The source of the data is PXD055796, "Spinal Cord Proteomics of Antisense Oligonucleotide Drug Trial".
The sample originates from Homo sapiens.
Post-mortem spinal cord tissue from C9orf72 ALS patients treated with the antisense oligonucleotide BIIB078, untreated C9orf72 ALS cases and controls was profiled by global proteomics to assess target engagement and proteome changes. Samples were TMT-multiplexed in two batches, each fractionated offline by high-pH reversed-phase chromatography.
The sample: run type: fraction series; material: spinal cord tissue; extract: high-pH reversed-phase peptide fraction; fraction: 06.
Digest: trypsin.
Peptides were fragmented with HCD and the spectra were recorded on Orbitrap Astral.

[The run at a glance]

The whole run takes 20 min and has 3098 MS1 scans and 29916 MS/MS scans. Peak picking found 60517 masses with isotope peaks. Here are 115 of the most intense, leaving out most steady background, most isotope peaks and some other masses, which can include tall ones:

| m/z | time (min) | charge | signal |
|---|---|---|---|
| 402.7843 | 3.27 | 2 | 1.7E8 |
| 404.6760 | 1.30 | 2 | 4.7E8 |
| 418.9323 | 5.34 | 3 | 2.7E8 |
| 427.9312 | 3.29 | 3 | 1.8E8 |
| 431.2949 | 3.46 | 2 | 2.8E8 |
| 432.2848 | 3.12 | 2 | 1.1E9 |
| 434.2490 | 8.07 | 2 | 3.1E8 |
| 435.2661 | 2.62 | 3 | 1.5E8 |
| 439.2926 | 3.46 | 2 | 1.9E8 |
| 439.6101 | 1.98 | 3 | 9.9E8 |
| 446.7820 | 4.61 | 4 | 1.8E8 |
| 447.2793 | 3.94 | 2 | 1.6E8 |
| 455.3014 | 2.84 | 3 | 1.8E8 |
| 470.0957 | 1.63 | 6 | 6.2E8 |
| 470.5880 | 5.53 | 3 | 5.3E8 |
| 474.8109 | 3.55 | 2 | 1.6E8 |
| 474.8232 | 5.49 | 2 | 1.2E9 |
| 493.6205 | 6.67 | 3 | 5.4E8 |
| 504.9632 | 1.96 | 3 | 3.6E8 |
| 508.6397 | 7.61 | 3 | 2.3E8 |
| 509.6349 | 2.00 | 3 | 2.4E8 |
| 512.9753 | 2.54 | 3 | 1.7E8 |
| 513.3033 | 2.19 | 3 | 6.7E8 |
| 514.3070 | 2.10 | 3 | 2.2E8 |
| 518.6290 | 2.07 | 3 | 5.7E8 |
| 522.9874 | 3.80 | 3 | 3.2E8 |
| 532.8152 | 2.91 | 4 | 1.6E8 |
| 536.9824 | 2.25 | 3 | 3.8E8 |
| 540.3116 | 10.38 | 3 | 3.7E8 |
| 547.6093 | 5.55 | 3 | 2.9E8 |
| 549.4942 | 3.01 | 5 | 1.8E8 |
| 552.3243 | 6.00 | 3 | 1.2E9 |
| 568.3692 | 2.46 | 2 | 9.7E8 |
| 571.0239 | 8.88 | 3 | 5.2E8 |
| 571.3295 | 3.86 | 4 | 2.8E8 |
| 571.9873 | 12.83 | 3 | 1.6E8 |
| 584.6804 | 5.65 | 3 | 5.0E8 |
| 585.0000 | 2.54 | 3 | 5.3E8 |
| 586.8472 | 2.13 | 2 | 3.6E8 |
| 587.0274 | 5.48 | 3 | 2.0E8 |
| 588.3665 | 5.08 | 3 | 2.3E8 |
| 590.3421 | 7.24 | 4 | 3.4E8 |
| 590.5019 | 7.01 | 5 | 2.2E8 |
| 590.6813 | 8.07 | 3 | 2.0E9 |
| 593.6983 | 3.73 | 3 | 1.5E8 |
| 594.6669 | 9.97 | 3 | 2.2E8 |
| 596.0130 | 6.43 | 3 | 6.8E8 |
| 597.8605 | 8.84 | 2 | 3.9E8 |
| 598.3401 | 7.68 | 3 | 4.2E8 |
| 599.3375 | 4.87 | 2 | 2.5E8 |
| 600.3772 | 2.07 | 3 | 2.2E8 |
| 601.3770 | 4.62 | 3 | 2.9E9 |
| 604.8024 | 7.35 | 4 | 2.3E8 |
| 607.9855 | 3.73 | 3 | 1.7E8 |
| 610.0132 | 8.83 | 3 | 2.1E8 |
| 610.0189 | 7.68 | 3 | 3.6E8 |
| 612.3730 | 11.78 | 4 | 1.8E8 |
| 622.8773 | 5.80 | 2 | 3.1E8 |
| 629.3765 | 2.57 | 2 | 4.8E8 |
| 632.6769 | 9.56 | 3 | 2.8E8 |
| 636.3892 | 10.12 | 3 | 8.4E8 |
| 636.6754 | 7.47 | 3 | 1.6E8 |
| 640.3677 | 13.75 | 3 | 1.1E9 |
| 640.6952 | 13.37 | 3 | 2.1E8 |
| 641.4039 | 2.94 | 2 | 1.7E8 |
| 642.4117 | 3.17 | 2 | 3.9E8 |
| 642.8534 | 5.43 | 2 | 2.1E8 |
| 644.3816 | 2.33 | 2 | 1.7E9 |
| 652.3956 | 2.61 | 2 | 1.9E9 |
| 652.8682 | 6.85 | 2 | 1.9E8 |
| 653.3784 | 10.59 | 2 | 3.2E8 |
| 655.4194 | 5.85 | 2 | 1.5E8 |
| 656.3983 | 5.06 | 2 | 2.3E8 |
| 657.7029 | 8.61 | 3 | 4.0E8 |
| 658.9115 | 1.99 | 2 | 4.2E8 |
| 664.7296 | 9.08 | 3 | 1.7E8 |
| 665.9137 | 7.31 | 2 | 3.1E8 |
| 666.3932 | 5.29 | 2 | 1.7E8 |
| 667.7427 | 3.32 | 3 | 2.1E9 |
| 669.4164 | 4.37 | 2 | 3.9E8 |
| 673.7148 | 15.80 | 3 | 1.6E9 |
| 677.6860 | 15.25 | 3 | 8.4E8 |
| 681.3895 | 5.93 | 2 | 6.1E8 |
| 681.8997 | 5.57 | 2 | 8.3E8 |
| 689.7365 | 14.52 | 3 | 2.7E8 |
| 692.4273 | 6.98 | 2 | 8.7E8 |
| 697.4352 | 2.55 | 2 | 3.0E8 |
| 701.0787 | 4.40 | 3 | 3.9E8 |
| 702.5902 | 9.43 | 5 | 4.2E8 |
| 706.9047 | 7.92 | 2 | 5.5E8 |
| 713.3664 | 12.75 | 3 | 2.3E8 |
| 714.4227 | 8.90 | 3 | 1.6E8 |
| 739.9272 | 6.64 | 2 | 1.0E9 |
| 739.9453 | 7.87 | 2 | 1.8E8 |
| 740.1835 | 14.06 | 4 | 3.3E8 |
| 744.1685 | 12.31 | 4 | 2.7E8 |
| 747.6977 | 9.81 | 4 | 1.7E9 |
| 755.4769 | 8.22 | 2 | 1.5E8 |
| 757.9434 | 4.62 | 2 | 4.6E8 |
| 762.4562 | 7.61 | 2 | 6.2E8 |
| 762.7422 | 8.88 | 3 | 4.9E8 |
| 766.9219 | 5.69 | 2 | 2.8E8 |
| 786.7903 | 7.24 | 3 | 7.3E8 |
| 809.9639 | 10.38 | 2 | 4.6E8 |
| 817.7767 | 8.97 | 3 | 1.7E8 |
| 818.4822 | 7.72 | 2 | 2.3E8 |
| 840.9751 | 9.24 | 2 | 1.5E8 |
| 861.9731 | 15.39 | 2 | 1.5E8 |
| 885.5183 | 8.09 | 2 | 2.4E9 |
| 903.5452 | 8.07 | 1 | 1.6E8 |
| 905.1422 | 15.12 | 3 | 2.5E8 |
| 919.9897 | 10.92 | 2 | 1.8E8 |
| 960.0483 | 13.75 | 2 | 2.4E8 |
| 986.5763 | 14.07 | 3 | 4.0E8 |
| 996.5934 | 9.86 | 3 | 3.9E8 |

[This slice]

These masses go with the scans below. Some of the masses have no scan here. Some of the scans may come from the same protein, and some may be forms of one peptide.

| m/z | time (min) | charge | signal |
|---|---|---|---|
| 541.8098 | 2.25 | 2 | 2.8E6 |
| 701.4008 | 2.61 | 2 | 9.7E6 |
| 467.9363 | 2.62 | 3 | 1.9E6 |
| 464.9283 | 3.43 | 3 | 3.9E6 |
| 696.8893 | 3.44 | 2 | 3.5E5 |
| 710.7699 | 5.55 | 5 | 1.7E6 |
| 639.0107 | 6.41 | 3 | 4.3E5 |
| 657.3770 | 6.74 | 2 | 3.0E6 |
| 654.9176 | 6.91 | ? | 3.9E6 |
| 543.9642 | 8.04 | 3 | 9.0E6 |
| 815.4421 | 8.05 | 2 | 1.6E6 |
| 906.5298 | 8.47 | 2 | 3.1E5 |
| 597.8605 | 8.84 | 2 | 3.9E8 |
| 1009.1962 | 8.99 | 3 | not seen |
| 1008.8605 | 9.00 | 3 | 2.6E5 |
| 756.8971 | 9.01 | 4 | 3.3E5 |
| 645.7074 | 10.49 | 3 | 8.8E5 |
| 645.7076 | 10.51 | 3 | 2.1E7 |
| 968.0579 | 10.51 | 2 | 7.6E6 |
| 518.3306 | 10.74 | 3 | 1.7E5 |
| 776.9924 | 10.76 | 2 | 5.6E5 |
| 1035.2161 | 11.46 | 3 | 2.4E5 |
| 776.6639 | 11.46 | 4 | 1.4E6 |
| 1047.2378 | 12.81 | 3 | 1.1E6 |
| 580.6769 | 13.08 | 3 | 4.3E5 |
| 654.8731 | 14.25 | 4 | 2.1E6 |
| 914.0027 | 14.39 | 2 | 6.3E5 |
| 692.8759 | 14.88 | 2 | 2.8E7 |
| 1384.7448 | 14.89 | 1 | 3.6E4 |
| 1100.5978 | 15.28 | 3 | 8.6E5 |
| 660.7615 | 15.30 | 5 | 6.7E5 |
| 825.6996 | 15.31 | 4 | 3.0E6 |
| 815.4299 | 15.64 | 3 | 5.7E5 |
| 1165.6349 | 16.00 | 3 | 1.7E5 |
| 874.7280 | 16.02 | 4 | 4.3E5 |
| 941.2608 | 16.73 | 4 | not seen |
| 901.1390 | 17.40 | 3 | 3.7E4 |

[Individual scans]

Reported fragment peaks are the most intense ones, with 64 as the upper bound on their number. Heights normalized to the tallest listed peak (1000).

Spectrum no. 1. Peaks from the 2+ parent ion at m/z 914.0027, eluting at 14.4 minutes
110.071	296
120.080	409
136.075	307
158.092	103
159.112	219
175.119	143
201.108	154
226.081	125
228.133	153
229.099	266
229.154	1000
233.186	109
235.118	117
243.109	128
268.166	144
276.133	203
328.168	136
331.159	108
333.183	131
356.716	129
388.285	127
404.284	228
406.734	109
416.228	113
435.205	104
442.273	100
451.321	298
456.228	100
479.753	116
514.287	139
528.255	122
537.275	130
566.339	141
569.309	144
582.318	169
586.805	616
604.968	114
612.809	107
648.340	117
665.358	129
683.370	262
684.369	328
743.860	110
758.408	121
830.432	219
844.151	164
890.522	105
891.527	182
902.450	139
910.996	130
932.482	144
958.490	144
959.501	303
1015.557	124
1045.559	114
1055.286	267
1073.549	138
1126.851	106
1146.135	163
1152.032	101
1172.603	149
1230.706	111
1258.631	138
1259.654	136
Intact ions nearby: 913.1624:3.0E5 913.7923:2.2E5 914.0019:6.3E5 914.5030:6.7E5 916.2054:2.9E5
Fragment ions: 229.154 -> y2 +PI, 582.318 -> b3 +[TMTpro]-YGG, 683.370 -> b4 +T, 830.432 -> b5 +F, 958.490 -> b6 +Q, 1258.631 -> b9 +NVS, 665.358 -> b4-H2O, 120.080 -> F immonium, 136.075 -> Y immonium
Candidate: [TMTpro]-YGGTFQNVSVQLPI
Match confidence: moderate, 65%
Other contenders: nothing close

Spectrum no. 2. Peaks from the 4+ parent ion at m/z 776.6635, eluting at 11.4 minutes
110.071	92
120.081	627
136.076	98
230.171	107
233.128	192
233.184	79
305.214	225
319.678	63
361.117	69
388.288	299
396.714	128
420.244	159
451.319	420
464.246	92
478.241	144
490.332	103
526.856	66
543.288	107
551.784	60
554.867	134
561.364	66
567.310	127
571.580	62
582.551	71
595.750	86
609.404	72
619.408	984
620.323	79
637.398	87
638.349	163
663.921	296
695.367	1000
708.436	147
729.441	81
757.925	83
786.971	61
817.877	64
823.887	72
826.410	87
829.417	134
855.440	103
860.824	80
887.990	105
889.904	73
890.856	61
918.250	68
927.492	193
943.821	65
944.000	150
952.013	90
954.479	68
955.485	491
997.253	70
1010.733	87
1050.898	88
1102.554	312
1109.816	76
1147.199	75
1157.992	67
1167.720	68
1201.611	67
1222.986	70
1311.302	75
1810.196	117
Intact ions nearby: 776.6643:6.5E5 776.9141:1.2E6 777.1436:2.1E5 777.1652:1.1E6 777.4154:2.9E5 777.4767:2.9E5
Fragment ions: 451.319 -> y1 +K[TMTpro], 619.408 -> y3 +PA, 554.867 -> y5++ +GK[TMTpro], 663.921 -> y7++ +AF, 729.441 -> y8++ +M, 952.013 -> y12++, 420.244 -> b1 +[TMTpro]-D, 567.310 -> b2 +F, 638.349 -> b3 +A, 695.367 -> b4 +G, 955.485 -> b6 +PY, 1102.554 -> b7 +F, 1201.611 -> b8 +V, 927.492 -> a6, 361.117 -> int. DNM, 490.332 -> int. GK[TMTpro], 637.398 -> int. FGK[TMTpro], 708.436 -> int. AFGK[TMTpro], 120.081 -> F immonium, 136.076 -> Y immonium, 305.214 -> whole tag
Candidate: [TMTpro]-DFAGPYFVSEDNMAFGK[TMTpro]PAK[TMTpro]
Match confidence: very high, 99%
Other contenders: nothing close

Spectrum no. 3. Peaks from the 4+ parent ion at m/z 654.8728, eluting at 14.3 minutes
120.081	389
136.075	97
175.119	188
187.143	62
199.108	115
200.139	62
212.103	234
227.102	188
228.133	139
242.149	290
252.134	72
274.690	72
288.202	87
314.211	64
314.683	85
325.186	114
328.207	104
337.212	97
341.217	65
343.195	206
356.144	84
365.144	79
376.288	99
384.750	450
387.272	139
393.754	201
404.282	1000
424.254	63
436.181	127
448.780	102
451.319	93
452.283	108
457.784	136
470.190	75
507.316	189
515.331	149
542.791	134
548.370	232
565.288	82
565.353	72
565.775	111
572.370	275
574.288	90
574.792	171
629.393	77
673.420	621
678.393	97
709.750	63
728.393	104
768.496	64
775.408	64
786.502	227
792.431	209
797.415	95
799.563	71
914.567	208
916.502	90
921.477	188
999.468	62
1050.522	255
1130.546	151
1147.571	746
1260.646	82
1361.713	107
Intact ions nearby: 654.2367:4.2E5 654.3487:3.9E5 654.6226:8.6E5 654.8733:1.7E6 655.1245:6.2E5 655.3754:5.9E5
Fragment ions: 175.119 -> y1 +R, 288.202 -> y2 +L, 387.272 -> y3 +V, 515.331 -> y4 +Q, 678.393 -> y5 +Y, 792.431 -> y6 +N, 921.477 -> y7 +E, 1050.522 -> y8 +E, 1147.571 -> y9 +P, 574.288 -> y9++, 1260.646 -> y10 +L, 1361.713 -> y11 +T, 404.282 -> b1 +[TMTpro]-V, 572.370 -> b3 +PA, 673.420 -> b4 +T, 786.502 -> b5 +L, 914.567 -> b6 +Q, 775.408 -> y6-NH3, 1130.546 -> y9-NH3, 565.288 -> y9-H2O++, 565.775 -> y9-NH3++, 768.496 -> b5-H2O, 376.288 -> a1, 199.108 -> int. PE-CO, 200.139 -> int. QV-CO, 227.102 -> int. PE, 228.133 -> int. QV, 242.149 -> int. LQ, 325.186 -> int. TLQ-H2O, 341.217 -> int. LQV, 343.195 -> int. TLQ, 356.144 -> int. PEE, 470.190 -> int. PEEN, 136.075 -> Y immonium, 574.792 -> y9++ isotope
Candidate: [TMTpro]-VPATLQVLQTLPEENYQVLR as its M+1 isotope
Match confidence: very high, 99%
Other contenders: nothing close

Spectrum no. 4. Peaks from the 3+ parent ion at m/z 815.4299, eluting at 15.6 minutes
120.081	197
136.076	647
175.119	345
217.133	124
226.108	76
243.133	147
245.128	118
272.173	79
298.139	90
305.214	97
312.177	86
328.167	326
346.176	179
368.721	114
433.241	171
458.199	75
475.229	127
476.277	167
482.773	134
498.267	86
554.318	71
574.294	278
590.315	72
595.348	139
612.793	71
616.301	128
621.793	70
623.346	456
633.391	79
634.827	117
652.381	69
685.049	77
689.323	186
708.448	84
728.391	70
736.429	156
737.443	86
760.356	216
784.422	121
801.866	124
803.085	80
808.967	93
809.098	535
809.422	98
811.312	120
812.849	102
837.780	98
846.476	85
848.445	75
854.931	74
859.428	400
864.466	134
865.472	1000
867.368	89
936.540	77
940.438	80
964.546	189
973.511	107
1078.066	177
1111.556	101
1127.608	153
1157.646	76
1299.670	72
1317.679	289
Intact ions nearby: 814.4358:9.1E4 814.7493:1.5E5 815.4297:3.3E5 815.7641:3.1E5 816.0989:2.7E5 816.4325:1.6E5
Fragment ions: 175.119 -> y1 +R, 475.229 -> y4 +NAD, 574.294 -> y5 +V, 689.323 -> y6 +D, 760.356 -> y7 +A, 859.428 -> y8 +V, 1317.679 -> y12, 854.931 -> y15++ +EVY, 476.277 -> b2 +[TMTpro]-NG, 623.346 -> b3 +F, 736.429 -> b4 +L, 865.472 -> b5 +E, 964.546 -> b6 +V, 1127.608 -> b7 +Y, 458.199 -> y4-NH3, 1299.670 -> y12-H2O, 848.445 -> b5-NH3, 595.348 -> a3, 809.422 -> precursor-H2O+++, 217.133 -> int. PF-CO, 243.133 -> int. LE, 245.128 -> int. PF, 328.167 -> int. PFT-H2O, 346.176 -> int. PFT, 120.081 -> F immonium, 136.076 -> Y immonium, 305.214 -> whole tag
Candidate: [TMTpro]-NGFLEVYPFTLVADVNADR
Match confidence: very high, 99%
Other contenders: nothing close

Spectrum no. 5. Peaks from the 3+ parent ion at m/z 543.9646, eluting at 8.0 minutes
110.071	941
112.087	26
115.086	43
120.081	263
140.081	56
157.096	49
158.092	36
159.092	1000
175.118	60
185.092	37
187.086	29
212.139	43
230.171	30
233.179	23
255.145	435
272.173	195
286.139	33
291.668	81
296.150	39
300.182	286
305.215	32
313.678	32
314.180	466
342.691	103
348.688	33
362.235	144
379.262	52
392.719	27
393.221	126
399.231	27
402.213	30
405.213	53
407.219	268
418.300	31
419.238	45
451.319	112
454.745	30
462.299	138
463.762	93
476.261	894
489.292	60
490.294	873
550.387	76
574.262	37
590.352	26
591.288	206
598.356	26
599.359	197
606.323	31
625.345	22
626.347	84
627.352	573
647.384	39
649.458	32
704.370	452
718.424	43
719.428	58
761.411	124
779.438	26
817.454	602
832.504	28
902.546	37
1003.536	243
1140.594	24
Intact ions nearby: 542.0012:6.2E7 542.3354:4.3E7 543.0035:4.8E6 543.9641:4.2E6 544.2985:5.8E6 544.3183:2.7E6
Fragment ions: 175.118 -> y1 +R, 272.173 -> y2 +P, 419.238 -> y3 +F, 476.261 -> y4 +G, 591.288 -> y5 +D, 296.150 -> y5++, 704.370 -> y6 +L, 817.454 -> y7 +L, 1003.536 -> y8 +W, 1140.594 -> y9 +H, 362.235 -> b1 +[TMTpro]-G, 490.294 -> b2 +Q, 627.352 -> b3 +H, 314.180 -> b3++, 407.219 -> b4++ +W, 463.762 -> b5++ +L, 606.323 -> b8++ +LDG, 158.092 -> y1-NH3, 255.145 -> y2-NH3, 402.213 -> y3-NH3, 574.262 -> y5-NH3, 462.299 -> a2, 599.359 -> a3, 286.139 -> int. LDG, 110.071 -> H immonium, 112.087 -> R-NH3 immonium, 120.081 -> F immonium, 159.092 -> W immonium, 305.215 -> whole tag
Candidate: [TMTpro]-GQHWLLDGFPR
Match confidence: very high, 99%
Other contenders: nothing close

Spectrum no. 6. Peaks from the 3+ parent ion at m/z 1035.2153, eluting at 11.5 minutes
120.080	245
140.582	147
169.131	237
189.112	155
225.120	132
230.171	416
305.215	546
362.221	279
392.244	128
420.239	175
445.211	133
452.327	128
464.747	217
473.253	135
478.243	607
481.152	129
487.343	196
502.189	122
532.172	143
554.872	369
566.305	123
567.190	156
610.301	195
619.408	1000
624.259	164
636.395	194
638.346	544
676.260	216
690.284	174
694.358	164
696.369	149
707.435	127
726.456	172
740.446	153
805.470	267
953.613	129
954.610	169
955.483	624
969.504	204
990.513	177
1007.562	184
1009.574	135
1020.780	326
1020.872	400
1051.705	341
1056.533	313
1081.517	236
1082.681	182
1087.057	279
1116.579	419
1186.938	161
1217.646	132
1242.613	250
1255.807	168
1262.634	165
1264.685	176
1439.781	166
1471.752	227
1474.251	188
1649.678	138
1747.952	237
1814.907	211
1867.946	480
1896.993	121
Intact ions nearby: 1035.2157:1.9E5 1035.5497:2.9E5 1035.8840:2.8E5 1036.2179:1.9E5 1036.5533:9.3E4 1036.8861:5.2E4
Same neutral mass as scan 2, in a different charge state and at about the same time. The peaks in common include scan 2's b1, b3, b6, y3 and y5++.
Fragment ions: 619.408 -> y3 +PAK[TMTpro], 1051.705 -> y4 +K[TMTpro], 554.872 -> y5++ +G, 1255.807 -> y6 +F, 420.239 -> b1 +[TMTpro]-D, 638.346 -> b3 +FA, 955.483 -> b6 +GPY, 392.244 -> a1, 120.080 -> F immonium, 305.215 -> whole tag
Candidate: [TMTpro]-DFAGPYFVSEDNMAFGK[TMTpro]PAK[TMTpro]
Match confidence: high, 90%
Other contenders: nothing close

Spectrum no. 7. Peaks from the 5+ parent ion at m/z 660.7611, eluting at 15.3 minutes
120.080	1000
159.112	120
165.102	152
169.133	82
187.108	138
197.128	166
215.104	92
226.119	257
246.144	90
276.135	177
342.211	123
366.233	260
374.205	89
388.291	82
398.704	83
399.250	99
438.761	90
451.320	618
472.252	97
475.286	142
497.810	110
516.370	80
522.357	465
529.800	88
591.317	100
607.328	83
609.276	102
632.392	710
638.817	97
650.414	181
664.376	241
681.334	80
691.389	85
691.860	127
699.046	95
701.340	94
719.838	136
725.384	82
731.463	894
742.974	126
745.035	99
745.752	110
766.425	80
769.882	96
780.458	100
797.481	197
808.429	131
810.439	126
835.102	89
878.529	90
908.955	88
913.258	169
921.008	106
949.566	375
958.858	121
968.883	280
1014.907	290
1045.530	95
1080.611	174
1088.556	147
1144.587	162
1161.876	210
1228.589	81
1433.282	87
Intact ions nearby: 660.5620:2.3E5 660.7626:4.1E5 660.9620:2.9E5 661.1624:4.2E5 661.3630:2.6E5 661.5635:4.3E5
Fragment ions: 451.320 -> y1 +K[TMTpro], 522.357 -> y2 +A, 650.414 -> y3 +Q, 797.481 -> y4 +F, 399.250 -> y4++, 632.392 -> b3 +[TMTpro]-VID, 731.463 -> b4 +V, 878.529 -> b5 +F, 949.566 -> b6 +A, 1080.611 -> b7 +M, 780.458 -> y4-NH3, 159.112 -> int. VS-CO, 169.133 -> int. PV-CO, 187.108 -> int. VS, 197.128 -> int. PV, 215.104 -> int. DV, 226.119 -> int. PQ, 276.135 -> int. FQ, 472.252 -> int. PVFQ, 120.080 -> F immonium
Candidate: [TMTpro]-VIDVFAMPQSGTGVSVEAVDPVFQAK[TMTpro]
Match confidence: high, 90%
Other contenders: nothing close

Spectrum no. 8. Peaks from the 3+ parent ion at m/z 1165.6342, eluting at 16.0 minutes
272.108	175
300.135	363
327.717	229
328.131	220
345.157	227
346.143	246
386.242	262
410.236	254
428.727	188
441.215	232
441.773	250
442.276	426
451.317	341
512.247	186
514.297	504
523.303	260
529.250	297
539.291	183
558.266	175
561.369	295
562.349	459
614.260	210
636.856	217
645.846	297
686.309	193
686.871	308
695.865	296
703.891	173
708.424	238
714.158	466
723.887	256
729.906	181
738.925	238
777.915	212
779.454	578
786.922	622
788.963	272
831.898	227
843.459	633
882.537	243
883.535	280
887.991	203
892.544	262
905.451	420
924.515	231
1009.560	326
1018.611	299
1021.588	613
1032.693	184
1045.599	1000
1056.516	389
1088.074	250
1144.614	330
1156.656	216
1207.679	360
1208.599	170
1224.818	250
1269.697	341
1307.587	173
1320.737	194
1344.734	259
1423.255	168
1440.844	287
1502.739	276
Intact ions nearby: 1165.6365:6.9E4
Fragment ions: 451.317 -> y1 +K[TMTpro], 708.424 -> y3 +EQ, 779.454 -> y4 +A, 892.544 -> y5 +L, 1021.588 -> y6 +E, 1207.679 -> y7 +W, 1320.737 -> y8 +L, 442.276 -> b1 +[TMTpro]-H, 327.717 -> b3++ +VL, 882.537 -> b5 +VE, 441.773 -> b5++, 1045.599 -> b6 +Y, 523.303 -> b6++, 695.865 -> b9++ +PM[Oxidation]T, 887.991 -> b13++, 561.369 -> y2-H2O, 562.349 -> y2-NH3, 514.297 -> b6-H2O++, 686.871 -> b9-H2O++, 786.922 -> b11-H2O++, 843.459 -> b12-H2O++, 328.131 -> int. PM[Oxidation]T-H2O, 346.143 -> int. PM[Oxidation]T, 883.535 -> b5 isotope
Candidate: [TMTpro]-HVLVEYPM[Oxidation]TLSLAAAQELWELAEQK[TMTpro] as its M+1 isotope
Match confidence: high, 90%
Other contenders: [TMTpro]-HVLVEYP[Oxidation]MTLSLAAAQELWELAEQK[TMTpro] as its M+1 isotope, very low, 10%
The site of the modification is ambiguous.

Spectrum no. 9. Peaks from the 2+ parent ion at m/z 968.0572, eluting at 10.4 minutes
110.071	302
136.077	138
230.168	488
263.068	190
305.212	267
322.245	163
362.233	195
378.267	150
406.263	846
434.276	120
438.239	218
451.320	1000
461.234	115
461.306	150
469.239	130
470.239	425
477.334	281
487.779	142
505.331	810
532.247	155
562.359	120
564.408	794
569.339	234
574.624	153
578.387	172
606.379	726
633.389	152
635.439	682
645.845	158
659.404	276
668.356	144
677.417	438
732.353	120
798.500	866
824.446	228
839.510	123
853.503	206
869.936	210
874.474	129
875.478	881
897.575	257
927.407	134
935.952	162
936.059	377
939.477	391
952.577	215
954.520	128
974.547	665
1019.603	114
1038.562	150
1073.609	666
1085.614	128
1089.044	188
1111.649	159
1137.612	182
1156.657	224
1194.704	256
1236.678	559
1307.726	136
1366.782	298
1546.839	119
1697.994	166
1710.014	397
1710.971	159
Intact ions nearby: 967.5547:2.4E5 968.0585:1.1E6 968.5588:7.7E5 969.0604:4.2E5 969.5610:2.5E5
Fragment ions: 451.320 -> y1 +K[TMTpro], 564.408 -> y2 +L, 635.439 -> y3 +A, 798.500 -> y4 +Y, 897.575 -> y5 +V, 406.263 -> b1 +[TMTpro]-T, 505.331 -> b2 +V, 606.379 -> b3 +T, 677.417 -> b4 +A, 824.446 -> b5 +M[Oxidation], 939.477 -> b6 +D, 1137.612 -> b8 +VV, 1194.704 -> y8-CH4SO, 1366.782 -> y10-CH4SO, 659.404 -> b4-H2O, 875.478 -> b6-CH4SO, 974.547 -> b7-CH4SO, 1073.609 -> b8-CH4SO, 1236.678 -> b9-CH4SO, 378.267 -> a1, 477.334 -> a2, 578.387 -> a3, 936.059 -> precursor-CH4SO++, 263.068 -> int. M[Oxidation]D, 136.077 -> Y immonium, 305.212 -> whole tag
Candidate: [TMTpro]-TVTAM[Oxidation]DVVYALK[TMTpro]
Match confidence: very high, 99%
Other contenders: nothing close

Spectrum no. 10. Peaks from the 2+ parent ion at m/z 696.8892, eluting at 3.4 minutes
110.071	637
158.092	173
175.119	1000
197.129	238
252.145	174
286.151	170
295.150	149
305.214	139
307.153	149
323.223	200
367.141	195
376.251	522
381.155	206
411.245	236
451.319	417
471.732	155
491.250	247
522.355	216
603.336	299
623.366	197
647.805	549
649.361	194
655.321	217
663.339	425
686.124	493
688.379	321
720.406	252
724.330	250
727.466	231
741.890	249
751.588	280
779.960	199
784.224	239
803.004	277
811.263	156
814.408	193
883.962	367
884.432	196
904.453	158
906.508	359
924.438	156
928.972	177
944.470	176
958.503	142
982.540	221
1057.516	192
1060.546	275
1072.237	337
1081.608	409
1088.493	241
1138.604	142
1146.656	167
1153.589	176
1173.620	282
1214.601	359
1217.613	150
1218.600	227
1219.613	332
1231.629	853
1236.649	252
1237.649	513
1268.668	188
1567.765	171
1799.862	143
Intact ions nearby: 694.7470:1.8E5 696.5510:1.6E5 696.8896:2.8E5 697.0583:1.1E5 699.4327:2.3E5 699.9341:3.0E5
Fragment ions: 175.119 -> y1 +R, 411.245 -> y3 +VH, 904.453 -> y7, 376.251 -> b1 +[TMTpro]-A, 649.361 -> b3 +LC[Carbamidomethyl], 720.406 -> b4 +A, 982.540 -> b6 +YV, 1081.608 -> b7 +V, 158.092 -> y1-NH3, 295.150 -> y2-NH3, 688.379 -> precursor-NH3++, 110.071 -> H immonium, 305.214 -> whole tag
Candidate: [TMTpro]-ALC[Carbamidomethyl]AYVVHR
Match confidence: very high, 99%
Other contenders: nothing close

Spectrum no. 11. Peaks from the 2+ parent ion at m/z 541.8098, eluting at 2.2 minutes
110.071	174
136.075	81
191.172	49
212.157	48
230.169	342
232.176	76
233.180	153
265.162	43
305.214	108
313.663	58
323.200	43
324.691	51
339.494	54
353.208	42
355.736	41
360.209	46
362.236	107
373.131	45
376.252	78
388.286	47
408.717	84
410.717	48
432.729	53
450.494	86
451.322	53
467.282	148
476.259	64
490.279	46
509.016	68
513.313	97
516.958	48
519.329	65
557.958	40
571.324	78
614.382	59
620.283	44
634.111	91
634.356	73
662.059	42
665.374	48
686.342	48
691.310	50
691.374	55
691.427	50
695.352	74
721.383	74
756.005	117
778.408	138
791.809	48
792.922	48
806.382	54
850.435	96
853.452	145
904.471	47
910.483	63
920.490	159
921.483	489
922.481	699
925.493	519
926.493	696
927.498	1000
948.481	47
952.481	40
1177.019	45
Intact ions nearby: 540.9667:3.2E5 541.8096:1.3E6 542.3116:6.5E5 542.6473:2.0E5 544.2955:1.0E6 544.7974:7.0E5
Fragment ions: none made
Candidate: not identified

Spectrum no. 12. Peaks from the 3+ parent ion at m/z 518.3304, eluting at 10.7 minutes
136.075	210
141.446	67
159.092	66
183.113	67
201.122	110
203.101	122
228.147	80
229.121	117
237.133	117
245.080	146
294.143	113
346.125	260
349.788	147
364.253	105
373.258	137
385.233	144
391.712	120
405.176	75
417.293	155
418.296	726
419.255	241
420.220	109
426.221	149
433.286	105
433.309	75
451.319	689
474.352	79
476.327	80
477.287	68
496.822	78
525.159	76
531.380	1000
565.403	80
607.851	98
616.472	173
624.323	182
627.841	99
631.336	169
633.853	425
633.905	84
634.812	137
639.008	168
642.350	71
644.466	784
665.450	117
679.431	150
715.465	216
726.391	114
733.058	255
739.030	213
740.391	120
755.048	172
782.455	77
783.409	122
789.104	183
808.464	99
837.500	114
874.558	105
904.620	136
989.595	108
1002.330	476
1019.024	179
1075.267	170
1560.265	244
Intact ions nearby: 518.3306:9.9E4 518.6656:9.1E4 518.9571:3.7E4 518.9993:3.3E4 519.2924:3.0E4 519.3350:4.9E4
Fragment ions: 451.319 -> y1 +K[TMTpro], 679.431 -> y3 +DL, 808.464 -> y4 +E, 418.296 -> b1 +[TMTpro]-L, 531.380 -> b2 +L, 644.466 -> b3 +I, 874.558 -> b5 +TE, 989.595 -> b6 +D, 433.309 -> y1-H2O, 616.472 -> a3, 346.125 -> int. TED
Candidate: [TMTpro]-LLITEDLK[TMTpro]
Match confidence: very high, 99%
Other contenders: nothing close

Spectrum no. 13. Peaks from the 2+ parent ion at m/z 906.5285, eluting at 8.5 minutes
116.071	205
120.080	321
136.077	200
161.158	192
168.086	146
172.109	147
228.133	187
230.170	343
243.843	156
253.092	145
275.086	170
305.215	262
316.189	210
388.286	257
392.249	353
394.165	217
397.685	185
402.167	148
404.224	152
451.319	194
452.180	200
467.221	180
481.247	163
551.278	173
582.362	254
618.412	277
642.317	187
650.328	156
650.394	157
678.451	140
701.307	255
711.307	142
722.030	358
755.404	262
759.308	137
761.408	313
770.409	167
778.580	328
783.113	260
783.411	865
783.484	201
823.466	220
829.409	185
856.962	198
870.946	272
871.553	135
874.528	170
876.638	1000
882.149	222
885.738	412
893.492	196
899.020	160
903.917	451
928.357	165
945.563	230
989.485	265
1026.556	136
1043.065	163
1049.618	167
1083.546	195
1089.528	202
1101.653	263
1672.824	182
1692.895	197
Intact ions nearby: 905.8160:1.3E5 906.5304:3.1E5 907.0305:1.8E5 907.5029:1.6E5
Fragment ions: 451.319 -> y1 +K[TMTpro], 582.362 -> y2 +M, 392.249 -> b1 +[TMTpro]-S, 618.412 -> b3 +IL, 874.528 -> b5 +QQ, 945.563 -> b6 +A, 1101.653 -> b8 +GV, 305.215 -> whole tag
Candidate: [TMTpro]-SILQQAGVEMK[TMTpro]
Match confidence: high, 90%
Other contenders: nothing close

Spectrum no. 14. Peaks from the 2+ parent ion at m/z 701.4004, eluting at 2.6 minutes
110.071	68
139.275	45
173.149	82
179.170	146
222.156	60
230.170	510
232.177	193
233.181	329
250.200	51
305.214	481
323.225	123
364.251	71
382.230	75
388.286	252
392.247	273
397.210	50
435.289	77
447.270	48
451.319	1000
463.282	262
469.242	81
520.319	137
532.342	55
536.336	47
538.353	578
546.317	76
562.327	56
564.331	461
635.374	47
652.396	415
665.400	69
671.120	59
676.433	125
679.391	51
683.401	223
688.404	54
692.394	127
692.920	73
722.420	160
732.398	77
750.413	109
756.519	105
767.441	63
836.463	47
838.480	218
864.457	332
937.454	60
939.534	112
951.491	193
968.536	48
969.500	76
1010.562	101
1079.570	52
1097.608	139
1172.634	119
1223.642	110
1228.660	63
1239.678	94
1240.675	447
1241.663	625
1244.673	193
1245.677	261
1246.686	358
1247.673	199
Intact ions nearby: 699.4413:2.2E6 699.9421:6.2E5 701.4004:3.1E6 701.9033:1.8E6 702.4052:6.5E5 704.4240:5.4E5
Fragment ions: 451.319 -> y1 +K[TMTpro], 538.353 -> y2 +S, 652.396 -> y3 +N, 838.480 -> y4 +W, 939.534 -> y5 +T, 1010.562 -> y6 +A, 392.247 -> b1 +[TMTpro]-S, 463.282 -> b2 +A, 564.331 -> b3 +T, 750.413 -> b4 +W, 864.457 -> b5 +N, 951.491 -> b6 +S, 635.374 -> y3-NH3, 546.317 -> b3-H2O, 732.398 -> b4-H2O, 364.251 -> a1, 435.289 -> a2, 536.336 -> a3, 722.420 -> a4, 836.463 -> a5, 692.394 -> precursor-H2O++, 305.214 -> whole tag
Candidate: [TMTpro]-SATWNSK[TMTpro]
Match confidence: very high, 99%
Other contenders: nothing close

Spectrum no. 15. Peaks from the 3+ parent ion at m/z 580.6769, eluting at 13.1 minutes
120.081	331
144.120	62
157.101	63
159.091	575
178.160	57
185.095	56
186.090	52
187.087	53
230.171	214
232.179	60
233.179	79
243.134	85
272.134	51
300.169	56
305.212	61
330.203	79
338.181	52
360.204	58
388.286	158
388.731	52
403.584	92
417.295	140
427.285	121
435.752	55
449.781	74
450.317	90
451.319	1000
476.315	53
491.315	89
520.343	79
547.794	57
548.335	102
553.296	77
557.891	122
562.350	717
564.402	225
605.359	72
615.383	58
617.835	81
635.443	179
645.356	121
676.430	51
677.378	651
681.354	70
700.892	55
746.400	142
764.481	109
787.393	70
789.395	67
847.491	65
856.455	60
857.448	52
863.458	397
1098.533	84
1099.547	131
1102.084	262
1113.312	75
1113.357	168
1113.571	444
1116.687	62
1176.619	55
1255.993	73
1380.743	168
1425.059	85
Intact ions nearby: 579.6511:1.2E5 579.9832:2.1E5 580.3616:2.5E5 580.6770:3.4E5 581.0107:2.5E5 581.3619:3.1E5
Fragment ions: 451.319 -> y1 +K[TMTpro], 564.402 -> y2 +I, 635.443 -> y3 +A, 764.481 -> y4 +E, 491.315 -> b2 +[TMTpro]-SV, 548.335 -> b3 +G, 677.378 -> b4 +E, 863.458 -> b5 +W, 1176.619 -> b8 +LEA, 520.343 -> a3, 159.091 -> W immonium, 305.212 -> whole tag
Candidate: [TMTpro]-SVGEWLEAIK[TMTpro]
Match confidence: very high, 99%
Other contenders: nothing close

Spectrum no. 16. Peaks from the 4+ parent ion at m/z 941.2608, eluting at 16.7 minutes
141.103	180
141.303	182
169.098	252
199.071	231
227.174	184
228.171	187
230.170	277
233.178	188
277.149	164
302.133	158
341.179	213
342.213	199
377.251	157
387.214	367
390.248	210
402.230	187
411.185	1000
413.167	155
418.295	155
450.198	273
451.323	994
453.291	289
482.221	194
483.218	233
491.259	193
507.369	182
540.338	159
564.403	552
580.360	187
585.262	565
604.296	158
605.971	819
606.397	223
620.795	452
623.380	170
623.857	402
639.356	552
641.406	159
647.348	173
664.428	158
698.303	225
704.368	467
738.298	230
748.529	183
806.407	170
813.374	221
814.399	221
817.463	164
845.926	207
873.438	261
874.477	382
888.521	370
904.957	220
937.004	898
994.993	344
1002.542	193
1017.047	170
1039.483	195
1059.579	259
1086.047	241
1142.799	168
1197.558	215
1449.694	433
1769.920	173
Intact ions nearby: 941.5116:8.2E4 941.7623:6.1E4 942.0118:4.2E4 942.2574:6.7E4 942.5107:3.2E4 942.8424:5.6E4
Fragment ions: 451.323 -> y1 +K[TMTpro], 564.403 -> y2 +L, 748.529 -> y4 +AL, 647.348 -> b4, 704.368 -> b5 +G, 817.463 -> b6 +L, 874.477 -> b7 +G, 1002.542 -> b8 +Q, 937.004 -> precursor-NH3++++, 302.133 -> int. TAE, 411.185 -> int. PPTD
Candidate: [TMTpro]-GGMPGLGQGPPTDAPAVDTAEQVYISSLALLK[TMTpro]
Match confidence: high, 90%
Other contenders: nothing close

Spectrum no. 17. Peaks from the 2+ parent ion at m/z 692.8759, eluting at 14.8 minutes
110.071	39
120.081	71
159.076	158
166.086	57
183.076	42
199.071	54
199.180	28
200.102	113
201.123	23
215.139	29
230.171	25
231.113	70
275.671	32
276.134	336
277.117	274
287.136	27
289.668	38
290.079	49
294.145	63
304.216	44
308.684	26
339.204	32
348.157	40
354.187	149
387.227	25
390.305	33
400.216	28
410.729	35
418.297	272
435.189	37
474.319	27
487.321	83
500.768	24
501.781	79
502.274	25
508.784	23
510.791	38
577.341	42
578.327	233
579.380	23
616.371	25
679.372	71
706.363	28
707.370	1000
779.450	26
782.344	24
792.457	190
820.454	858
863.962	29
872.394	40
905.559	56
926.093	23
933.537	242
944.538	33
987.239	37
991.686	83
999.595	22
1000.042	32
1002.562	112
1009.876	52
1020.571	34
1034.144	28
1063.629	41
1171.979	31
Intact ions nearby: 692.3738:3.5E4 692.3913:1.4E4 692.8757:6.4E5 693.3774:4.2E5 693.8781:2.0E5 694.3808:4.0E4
Fragment ions: 166.086 -> y1 +F, 294.145 -> y2 +Q, 418.297 -> b1 +[TMTpro]-L, 578.327 -> b2 +C[Carbamidomethyl], 707.370 -> b3 +E, 820.454 -> b4 +L, 933.537 -> b5 +L, 1020.571 -> b6 +S, 276.134 -> y2-H2O, 277.117 -> y2-NH3, 348.157 -> y3-NH3, 435.189 -> y4-NH3, 1002.562 -> b6-H2O, 390.305 -> a1, 679.372 -> a3, 792.457 -> a4, 159.076 -> int. SA, 200.102 -> int. AQ, 201.123 -> int. LS, 287.136 -> int. SAQ, 290.079 -> int. C[Carbamidomethyl]E, 400.216 -> int. LSAQ, 120.081 -> F immonium
Candidate: [TMTpro]-LC[Carbamidomethyl]ELLSAQF
Match confidence: very high, 99%
Other contenders: nothing close

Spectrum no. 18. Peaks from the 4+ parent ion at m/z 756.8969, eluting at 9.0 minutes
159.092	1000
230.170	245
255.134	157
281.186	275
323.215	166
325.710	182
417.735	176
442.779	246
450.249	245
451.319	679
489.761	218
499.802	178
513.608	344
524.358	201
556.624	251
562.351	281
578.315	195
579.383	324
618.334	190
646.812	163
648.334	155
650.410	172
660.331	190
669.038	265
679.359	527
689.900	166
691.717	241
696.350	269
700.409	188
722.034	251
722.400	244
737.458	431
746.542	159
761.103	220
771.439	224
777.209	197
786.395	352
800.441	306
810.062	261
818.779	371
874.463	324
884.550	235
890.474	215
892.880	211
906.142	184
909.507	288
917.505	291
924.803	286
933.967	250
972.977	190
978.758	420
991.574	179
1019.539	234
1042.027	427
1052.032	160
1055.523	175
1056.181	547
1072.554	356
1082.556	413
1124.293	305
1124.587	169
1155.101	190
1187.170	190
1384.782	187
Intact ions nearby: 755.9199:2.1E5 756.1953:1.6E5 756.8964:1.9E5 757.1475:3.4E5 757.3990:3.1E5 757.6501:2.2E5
Fragment ions: 451.319 -> y1 +K[TMTpro], 579.383 -> y2 +Q, 650.410 -> y3 +A, 325.710 -> y3++, 737.458 -> y4 +S, 884.550 -> b2 +[TMTpro]-M[Oxidation]K[TMTpro], 442.779 -> b2++, 722.400 -> b6++, 800.441 -> b8++ +VG, 562.351 -> y2-NH3, 159.092 -> W immonium
Candidate: [TMTpro]-M[Oxidation]K[TMTpro]PWFEVGDENSGWSAQK[TMTpro]
Match confidence: high, 90%
Other contenders: nothing close

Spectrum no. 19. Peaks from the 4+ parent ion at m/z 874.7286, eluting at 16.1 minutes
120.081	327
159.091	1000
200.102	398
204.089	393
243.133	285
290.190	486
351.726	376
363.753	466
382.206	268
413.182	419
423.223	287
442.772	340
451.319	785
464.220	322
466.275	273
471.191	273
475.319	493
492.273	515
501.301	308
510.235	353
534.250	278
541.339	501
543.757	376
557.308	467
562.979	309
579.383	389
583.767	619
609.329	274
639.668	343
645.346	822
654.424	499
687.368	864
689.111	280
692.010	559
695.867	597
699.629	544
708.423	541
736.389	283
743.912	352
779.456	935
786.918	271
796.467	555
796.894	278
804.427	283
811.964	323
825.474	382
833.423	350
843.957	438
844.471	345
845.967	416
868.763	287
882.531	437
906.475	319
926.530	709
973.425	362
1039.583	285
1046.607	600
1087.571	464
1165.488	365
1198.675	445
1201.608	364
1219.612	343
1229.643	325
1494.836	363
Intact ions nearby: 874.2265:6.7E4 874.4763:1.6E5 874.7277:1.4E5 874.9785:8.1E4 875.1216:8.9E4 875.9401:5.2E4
Fragment ions: 451.319 -> y1 +K[TMTpro], 579.383 -> y2 +Q, 290.190 -> y2++, 708.423 -> y3 +E, 779.456 -> y4 +A, 541.339 -> b2 +[TMTpro]-HV, 654.424 -> b3 +L, 882.531 -> b5 +VE, 645.346 -> b8++ +YPM[Oxidation], 695.867 -> b9++ +T, 1087.571 -> b17++, 786.918 -> b11-H2O++, 159.091 -> W immonium
Candidate: [TMTpro]-HVLVEYPM[Oxidation]TLSLAAAQELWELAEQK[TMTpro] as its M+2 isotope
Match confidence: moderate, 80%
Other contenders: [TMTpro]-HVLVEYP[Oxidation]MTLSLAAAQELWELAEQK[TMTpro] as its M+2 isotope, very low, 10%
The site of the modification is ambiguous.

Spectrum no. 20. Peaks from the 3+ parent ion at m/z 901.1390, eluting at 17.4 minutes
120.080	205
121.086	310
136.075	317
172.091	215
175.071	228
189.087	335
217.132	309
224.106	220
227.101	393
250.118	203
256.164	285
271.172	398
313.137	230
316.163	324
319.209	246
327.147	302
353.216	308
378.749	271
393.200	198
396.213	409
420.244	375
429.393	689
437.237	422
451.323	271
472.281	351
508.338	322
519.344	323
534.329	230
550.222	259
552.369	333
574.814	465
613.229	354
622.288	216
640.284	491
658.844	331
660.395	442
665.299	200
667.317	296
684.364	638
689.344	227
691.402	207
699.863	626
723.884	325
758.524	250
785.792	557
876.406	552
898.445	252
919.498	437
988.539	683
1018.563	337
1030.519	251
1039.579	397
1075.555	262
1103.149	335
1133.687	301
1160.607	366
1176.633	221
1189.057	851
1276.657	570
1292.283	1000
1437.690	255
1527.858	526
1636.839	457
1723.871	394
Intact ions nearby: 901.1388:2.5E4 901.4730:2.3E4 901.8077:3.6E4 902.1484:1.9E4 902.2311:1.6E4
Fragment ions: none made
Candidate: no reliable match

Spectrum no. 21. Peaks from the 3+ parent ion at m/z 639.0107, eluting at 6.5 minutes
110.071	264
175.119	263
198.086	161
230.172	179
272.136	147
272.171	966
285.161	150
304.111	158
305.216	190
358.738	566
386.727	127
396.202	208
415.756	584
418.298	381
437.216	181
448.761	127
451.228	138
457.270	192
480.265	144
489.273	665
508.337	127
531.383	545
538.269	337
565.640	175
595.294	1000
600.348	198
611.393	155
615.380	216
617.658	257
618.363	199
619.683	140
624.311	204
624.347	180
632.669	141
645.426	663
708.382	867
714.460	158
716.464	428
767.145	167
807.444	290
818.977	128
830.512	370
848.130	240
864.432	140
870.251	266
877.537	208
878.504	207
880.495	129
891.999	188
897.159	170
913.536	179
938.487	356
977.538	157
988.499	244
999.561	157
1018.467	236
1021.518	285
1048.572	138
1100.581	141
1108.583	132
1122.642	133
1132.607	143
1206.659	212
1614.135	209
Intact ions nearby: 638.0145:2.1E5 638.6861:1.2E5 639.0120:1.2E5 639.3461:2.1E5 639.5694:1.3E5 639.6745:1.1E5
Fragment ions: 175.119 -> y1 +R, 272.171 -> y2 +P, 538.269 -> y4 +HE, 595.294 -> y5 +G, 708.382 -> y6 +L, 807.444 -> y7 +V, 938.487 -> y8 +M, 418.298 -> b1 +[TMTpro]-L, 531.383 -> b2 +I, 645.426 -> b3 +N, 716.464 -> b4 +A, 830.512 -> b5 +N, 977.538 -> b6 +M[Oxidation], 1108.583 -> b7 +M, 1021.518 -> y9-CH4SO, 913.536 -> b6-CH4SO, 437.216 -> int. LGHE, 110.071 -> H immonium, 305.216 -> whole tag
Candidate: [TMTpro]-LINANM[Oxidation]MVLGHEPR
Match confidence: very high, 99%
Other contenders: nothing close

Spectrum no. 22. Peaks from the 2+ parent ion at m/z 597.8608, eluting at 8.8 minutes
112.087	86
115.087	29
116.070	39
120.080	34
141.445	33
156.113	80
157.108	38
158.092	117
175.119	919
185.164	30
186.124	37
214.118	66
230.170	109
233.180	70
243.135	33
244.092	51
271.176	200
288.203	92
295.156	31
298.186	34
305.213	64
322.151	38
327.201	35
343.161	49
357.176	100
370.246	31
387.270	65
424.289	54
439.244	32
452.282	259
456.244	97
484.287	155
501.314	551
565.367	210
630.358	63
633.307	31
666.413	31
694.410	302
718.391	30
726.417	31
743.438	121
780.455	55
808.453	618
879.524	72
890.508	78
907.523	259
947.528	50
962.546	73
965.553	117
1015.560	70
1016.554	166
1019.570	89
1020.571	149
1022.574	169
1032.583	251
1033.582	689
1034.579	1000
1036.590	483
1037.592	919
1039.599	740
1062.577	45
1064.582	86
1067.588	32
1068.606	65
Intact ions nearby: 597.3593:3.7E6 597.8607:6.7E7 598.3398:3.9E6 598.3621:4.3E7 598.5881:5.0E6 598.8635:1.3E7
Fragment ions: 175.119 -> y1 +R, 288.203 -> y2 +I, 387.270 -> y3 +V, 501.314 -> y4 +N, 630.358 -> y5 +E, 743.438 -> y6 +L, 452.282 -> b1 +[TMTpro]-F, 565.367 -> b2 +L, 694.410 -> b3 +E, 808.453 -> b4 +N, 907.523 -> b5 +V, 157.108 -> y1-H2O, 158.092 -> y1-NH3, 271.176 -> y2-NH3, 370.246 -> y3-NH3, 484.287 -> y4-NH3, 726.417 -> y6-NH3, 424.289 -> a1, 666.413 -> a3, 780.455 -> a4, 879.524 -> a5, 327.201 -> int. NVI, 343.161 -> int. ENV, 357.176 -> int. LEN, 456.244 -> int. LENV, 112.087 -> R-NH3 immonium, 120.080 -> F immonium, 305.213 -> whole tag
Candidate: [TMTpro]-FLENVIR
Match confidence: very high, 99%
Other contenders: nothing close

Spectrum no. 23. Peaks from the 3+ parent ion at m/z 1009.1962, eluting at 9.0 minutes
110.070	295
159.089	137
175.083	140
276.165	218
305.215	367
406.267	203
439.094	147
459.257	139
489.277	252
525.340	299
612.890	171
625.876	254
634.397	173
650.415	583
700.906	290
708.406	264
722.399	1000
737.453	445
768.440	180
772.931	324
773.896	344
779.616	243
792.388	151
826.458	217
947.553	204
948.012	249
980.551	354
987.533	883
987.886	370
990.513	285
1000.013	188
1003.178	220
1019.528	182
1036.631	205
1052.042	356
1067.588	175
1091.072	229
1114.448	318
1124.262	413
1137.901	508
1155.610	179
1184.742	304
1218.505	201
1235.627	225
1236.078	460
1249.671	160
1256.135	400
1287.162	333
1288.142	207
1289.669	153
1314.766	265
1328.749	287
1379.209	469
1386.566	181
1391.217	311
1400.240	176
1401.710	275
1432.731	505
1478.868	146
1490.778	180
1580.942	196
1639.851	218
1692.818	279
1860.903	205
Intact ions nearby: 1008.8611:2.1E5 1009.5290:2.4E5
Fragment ions: 650.415 -> y3 +AQK[TMTpro], 737.453 -> y4 +S, 980.551 -> y6 +GW, 1067.588 -> y7 +S, 1287.162 -> y17++, 1314.766 -> b5, 722.399 -> b6++ +E, 1692.818 -> y13-H2O, 1478.868 -> b7-CH4SO, 987.533 -> precursor-CH4SO+++, 1003.178 -> precursor-NH3+++, 159.089 -> W immonium, 305.215 -> whole tag
Candidate: [TMTpro]-M[Oxidation]K[TMTpro]PWFEVGDENSGWSAQK[TMTpro] as its M+1 isotope
Match confidence: moderate, 70%
Other contenders: nothing close

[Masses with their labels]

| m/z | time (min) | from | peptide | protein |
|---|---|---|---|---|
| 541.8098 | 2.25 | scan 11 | unassigned | - |
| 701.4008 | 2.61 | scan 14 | [TMTpro]-SATWNSK[TMTpro] | GSTM5 |
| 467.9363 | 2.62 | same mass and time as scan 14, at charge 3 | [TMTpro]-SATWNSK[TMTpro] | GSTM5 |
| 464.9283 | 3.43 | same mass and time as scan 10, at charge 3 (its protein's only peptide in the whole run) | [TMTpro]-ALC[Carbamidomethyl]AYVVHR | EMILIN3 (rests on one peptide) |
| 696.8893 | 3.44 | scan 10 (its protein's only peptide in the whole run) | [TMTpro]-ALC[Carbamidomethyl]AYVVHR | EMILIN3 (rests on one peptide) |
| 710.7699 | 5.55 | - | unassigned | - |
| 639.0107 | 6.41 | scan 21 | [TMTpro]-LINANM[Oxidation]MVLGHEPR | PSMD14 |
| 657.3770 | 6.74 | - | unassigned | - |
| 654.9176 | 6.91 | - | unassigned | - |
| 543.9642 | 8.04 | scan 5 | [TMTpro]-GQHWLLDGFPR | AK4 |
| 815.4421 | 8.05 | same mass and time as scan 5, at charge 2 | [TMTpro]-GQHWLLDGFPR | AK4 |
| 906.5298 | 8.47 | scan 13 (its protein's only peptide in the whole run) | [TMTpro]-SILQQAGVEMK[TMTpro] | PARP9 (rests on one peptide) |
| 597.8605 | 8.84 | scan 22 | [TMTpro]-FLENVIR | H4C1 |
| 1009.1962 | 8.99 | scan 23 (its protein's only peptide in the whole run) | [TMTpro]-M[Oxidation]K[TMTpro]PWFEVGDENSGWSAQK[TMTpro] as its M+1 isotope (uncertain) | USO1, if the peptide is right (rests on one peptide) |
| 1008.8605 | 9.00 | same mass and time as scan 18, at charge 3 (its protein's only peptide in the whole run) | [TMTpro]-M[Oxidation]K[TMTpro]PWFEVGDENSGWSAQK[TMTpro] | USO1 (rests on one peptide) |
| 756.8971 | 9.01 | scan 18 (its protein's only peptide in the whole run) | [TMTpro]-M[Oxidation]K[TMTpro]PWFEVGDENSGWSAQK[TMTpro] | USO1 (rests on one peptide) |
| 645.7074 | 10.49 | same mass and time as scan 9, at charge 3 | [TMTpro]-TVTAM[Oxidation]DVVYALK[TMTpro] | H4C1 |
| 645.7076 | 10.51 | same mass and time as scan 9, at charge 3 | [TMTpro]-TVTAM[Oxidation]DVVYALK[TMTpro] | H4C1 |
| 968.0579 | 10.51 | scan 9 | [TMTpro]-TVTAM[Oxidation]DVVYALK[TMTpro] | H4C1 |
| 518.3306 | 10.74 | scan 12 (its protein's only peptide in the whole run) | [TMTpro]-LLITEDLK[TMTpro] | PPID (rests on one peptide) |
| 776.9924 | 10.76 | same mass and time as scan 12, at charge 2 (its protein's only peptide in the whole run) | [TMTpro]-LLITEDLK[TMTpro] | PPID (rests on one peptide) |
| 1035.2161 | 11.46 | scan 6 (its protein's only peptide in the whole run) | [TMTpro]-DFAGPYFVSEDNMAFGK[TMTpro]PAK[TMTpro] | TMEM222 (rests on one peptide) |
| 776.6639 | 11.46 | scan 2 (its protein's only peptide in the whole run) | [TMTpro]-DFAGPYFVSEDNMAFGK[TMTpro]PAK[TMTpro] | TMEM222 (rests on one peptide) |
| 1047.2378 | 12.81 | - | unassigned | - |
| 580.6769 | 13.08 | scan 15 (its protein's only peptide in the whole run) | [TMTpro]-SVGEWLEAIK[TMTpro] | EPHA5 (rests on one peptide) |
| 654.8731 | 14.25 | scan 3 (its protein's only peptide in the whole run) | [TMTpro]-VPATLQVLQTLPEENYQVLR as its M+1 isotope | ARHGAP1 (rests on one peptide) |
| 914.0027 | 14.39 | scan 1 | [TMTpro]-YGGTFQNVSVQLPI (uncertain) | AP2A2, if the peptide is right |
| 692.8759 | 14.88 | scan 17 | [TMTpro]-LC[Carbamidomethyl]ELLSAQF | AP2A2 |
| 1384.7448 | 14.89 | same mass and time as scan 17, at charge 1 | [TMTpro]-LC[Carbamidomethyl]ELLSAQF | AP2A2 |
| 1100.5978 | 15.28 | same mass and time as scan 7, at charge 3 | [TMTpro]-VIDVFAMPQSGTGVSVEAVDPVFQAK[TMTpro] | PSMD14 |
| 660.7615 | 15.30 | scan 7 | [TMTpro]-VIDVFAMPQSGTGVSVEAVDPVFQAK[TMTpro] | PSMD14 |
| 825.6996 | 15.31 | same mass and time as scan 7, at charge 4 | [TMTpro]-VIDVFAMPQSGTGVSVEAVDPVFQAK[TMTpro] | PSMD14 |
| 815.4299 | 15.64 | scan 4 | [TMTpro]-NGFLEVYPFTLVADVNADR | IFI16 |
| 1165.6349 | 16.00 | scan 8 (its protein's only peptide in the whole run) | [TMTpro]-HVLVEYPM[Oxidation]TLSLAAAQELWELAEQK[TMTpro] as its M+1 isotope (site uncertain) | BLVRA (rests on one peptide) |
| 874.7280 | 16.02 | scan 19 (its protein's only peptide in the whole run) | [TMTpro]-HVLVEYPM[Oxidation]TLSLAAAQELWELAEQK[TMTpro] as its M+2 isotope (site uncertain) | BLVRA (rests on one peptide) |
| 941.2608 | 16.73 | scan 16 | [TMTpro]-GGMPGLGQGPPTDAPAVDTAEQVYISSLALLK[TMTpro] | PSMD14 |
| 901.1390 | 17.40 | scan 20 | unassigned | - |

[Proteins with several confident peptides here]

- Scans 7, 16 and 21: 3 peptides of 26S proteasome non-ATPase regulatory subunit 14 (PSMD14, O00487). These scans cover residues 9-40, 69-94 and 162-175 of its 310 residues.
- Scans 9 and 22: 2 peptides of Histone H4 (H4C1, P62805). These scans cover residues 62-68 and 81-92 of its 103 residues.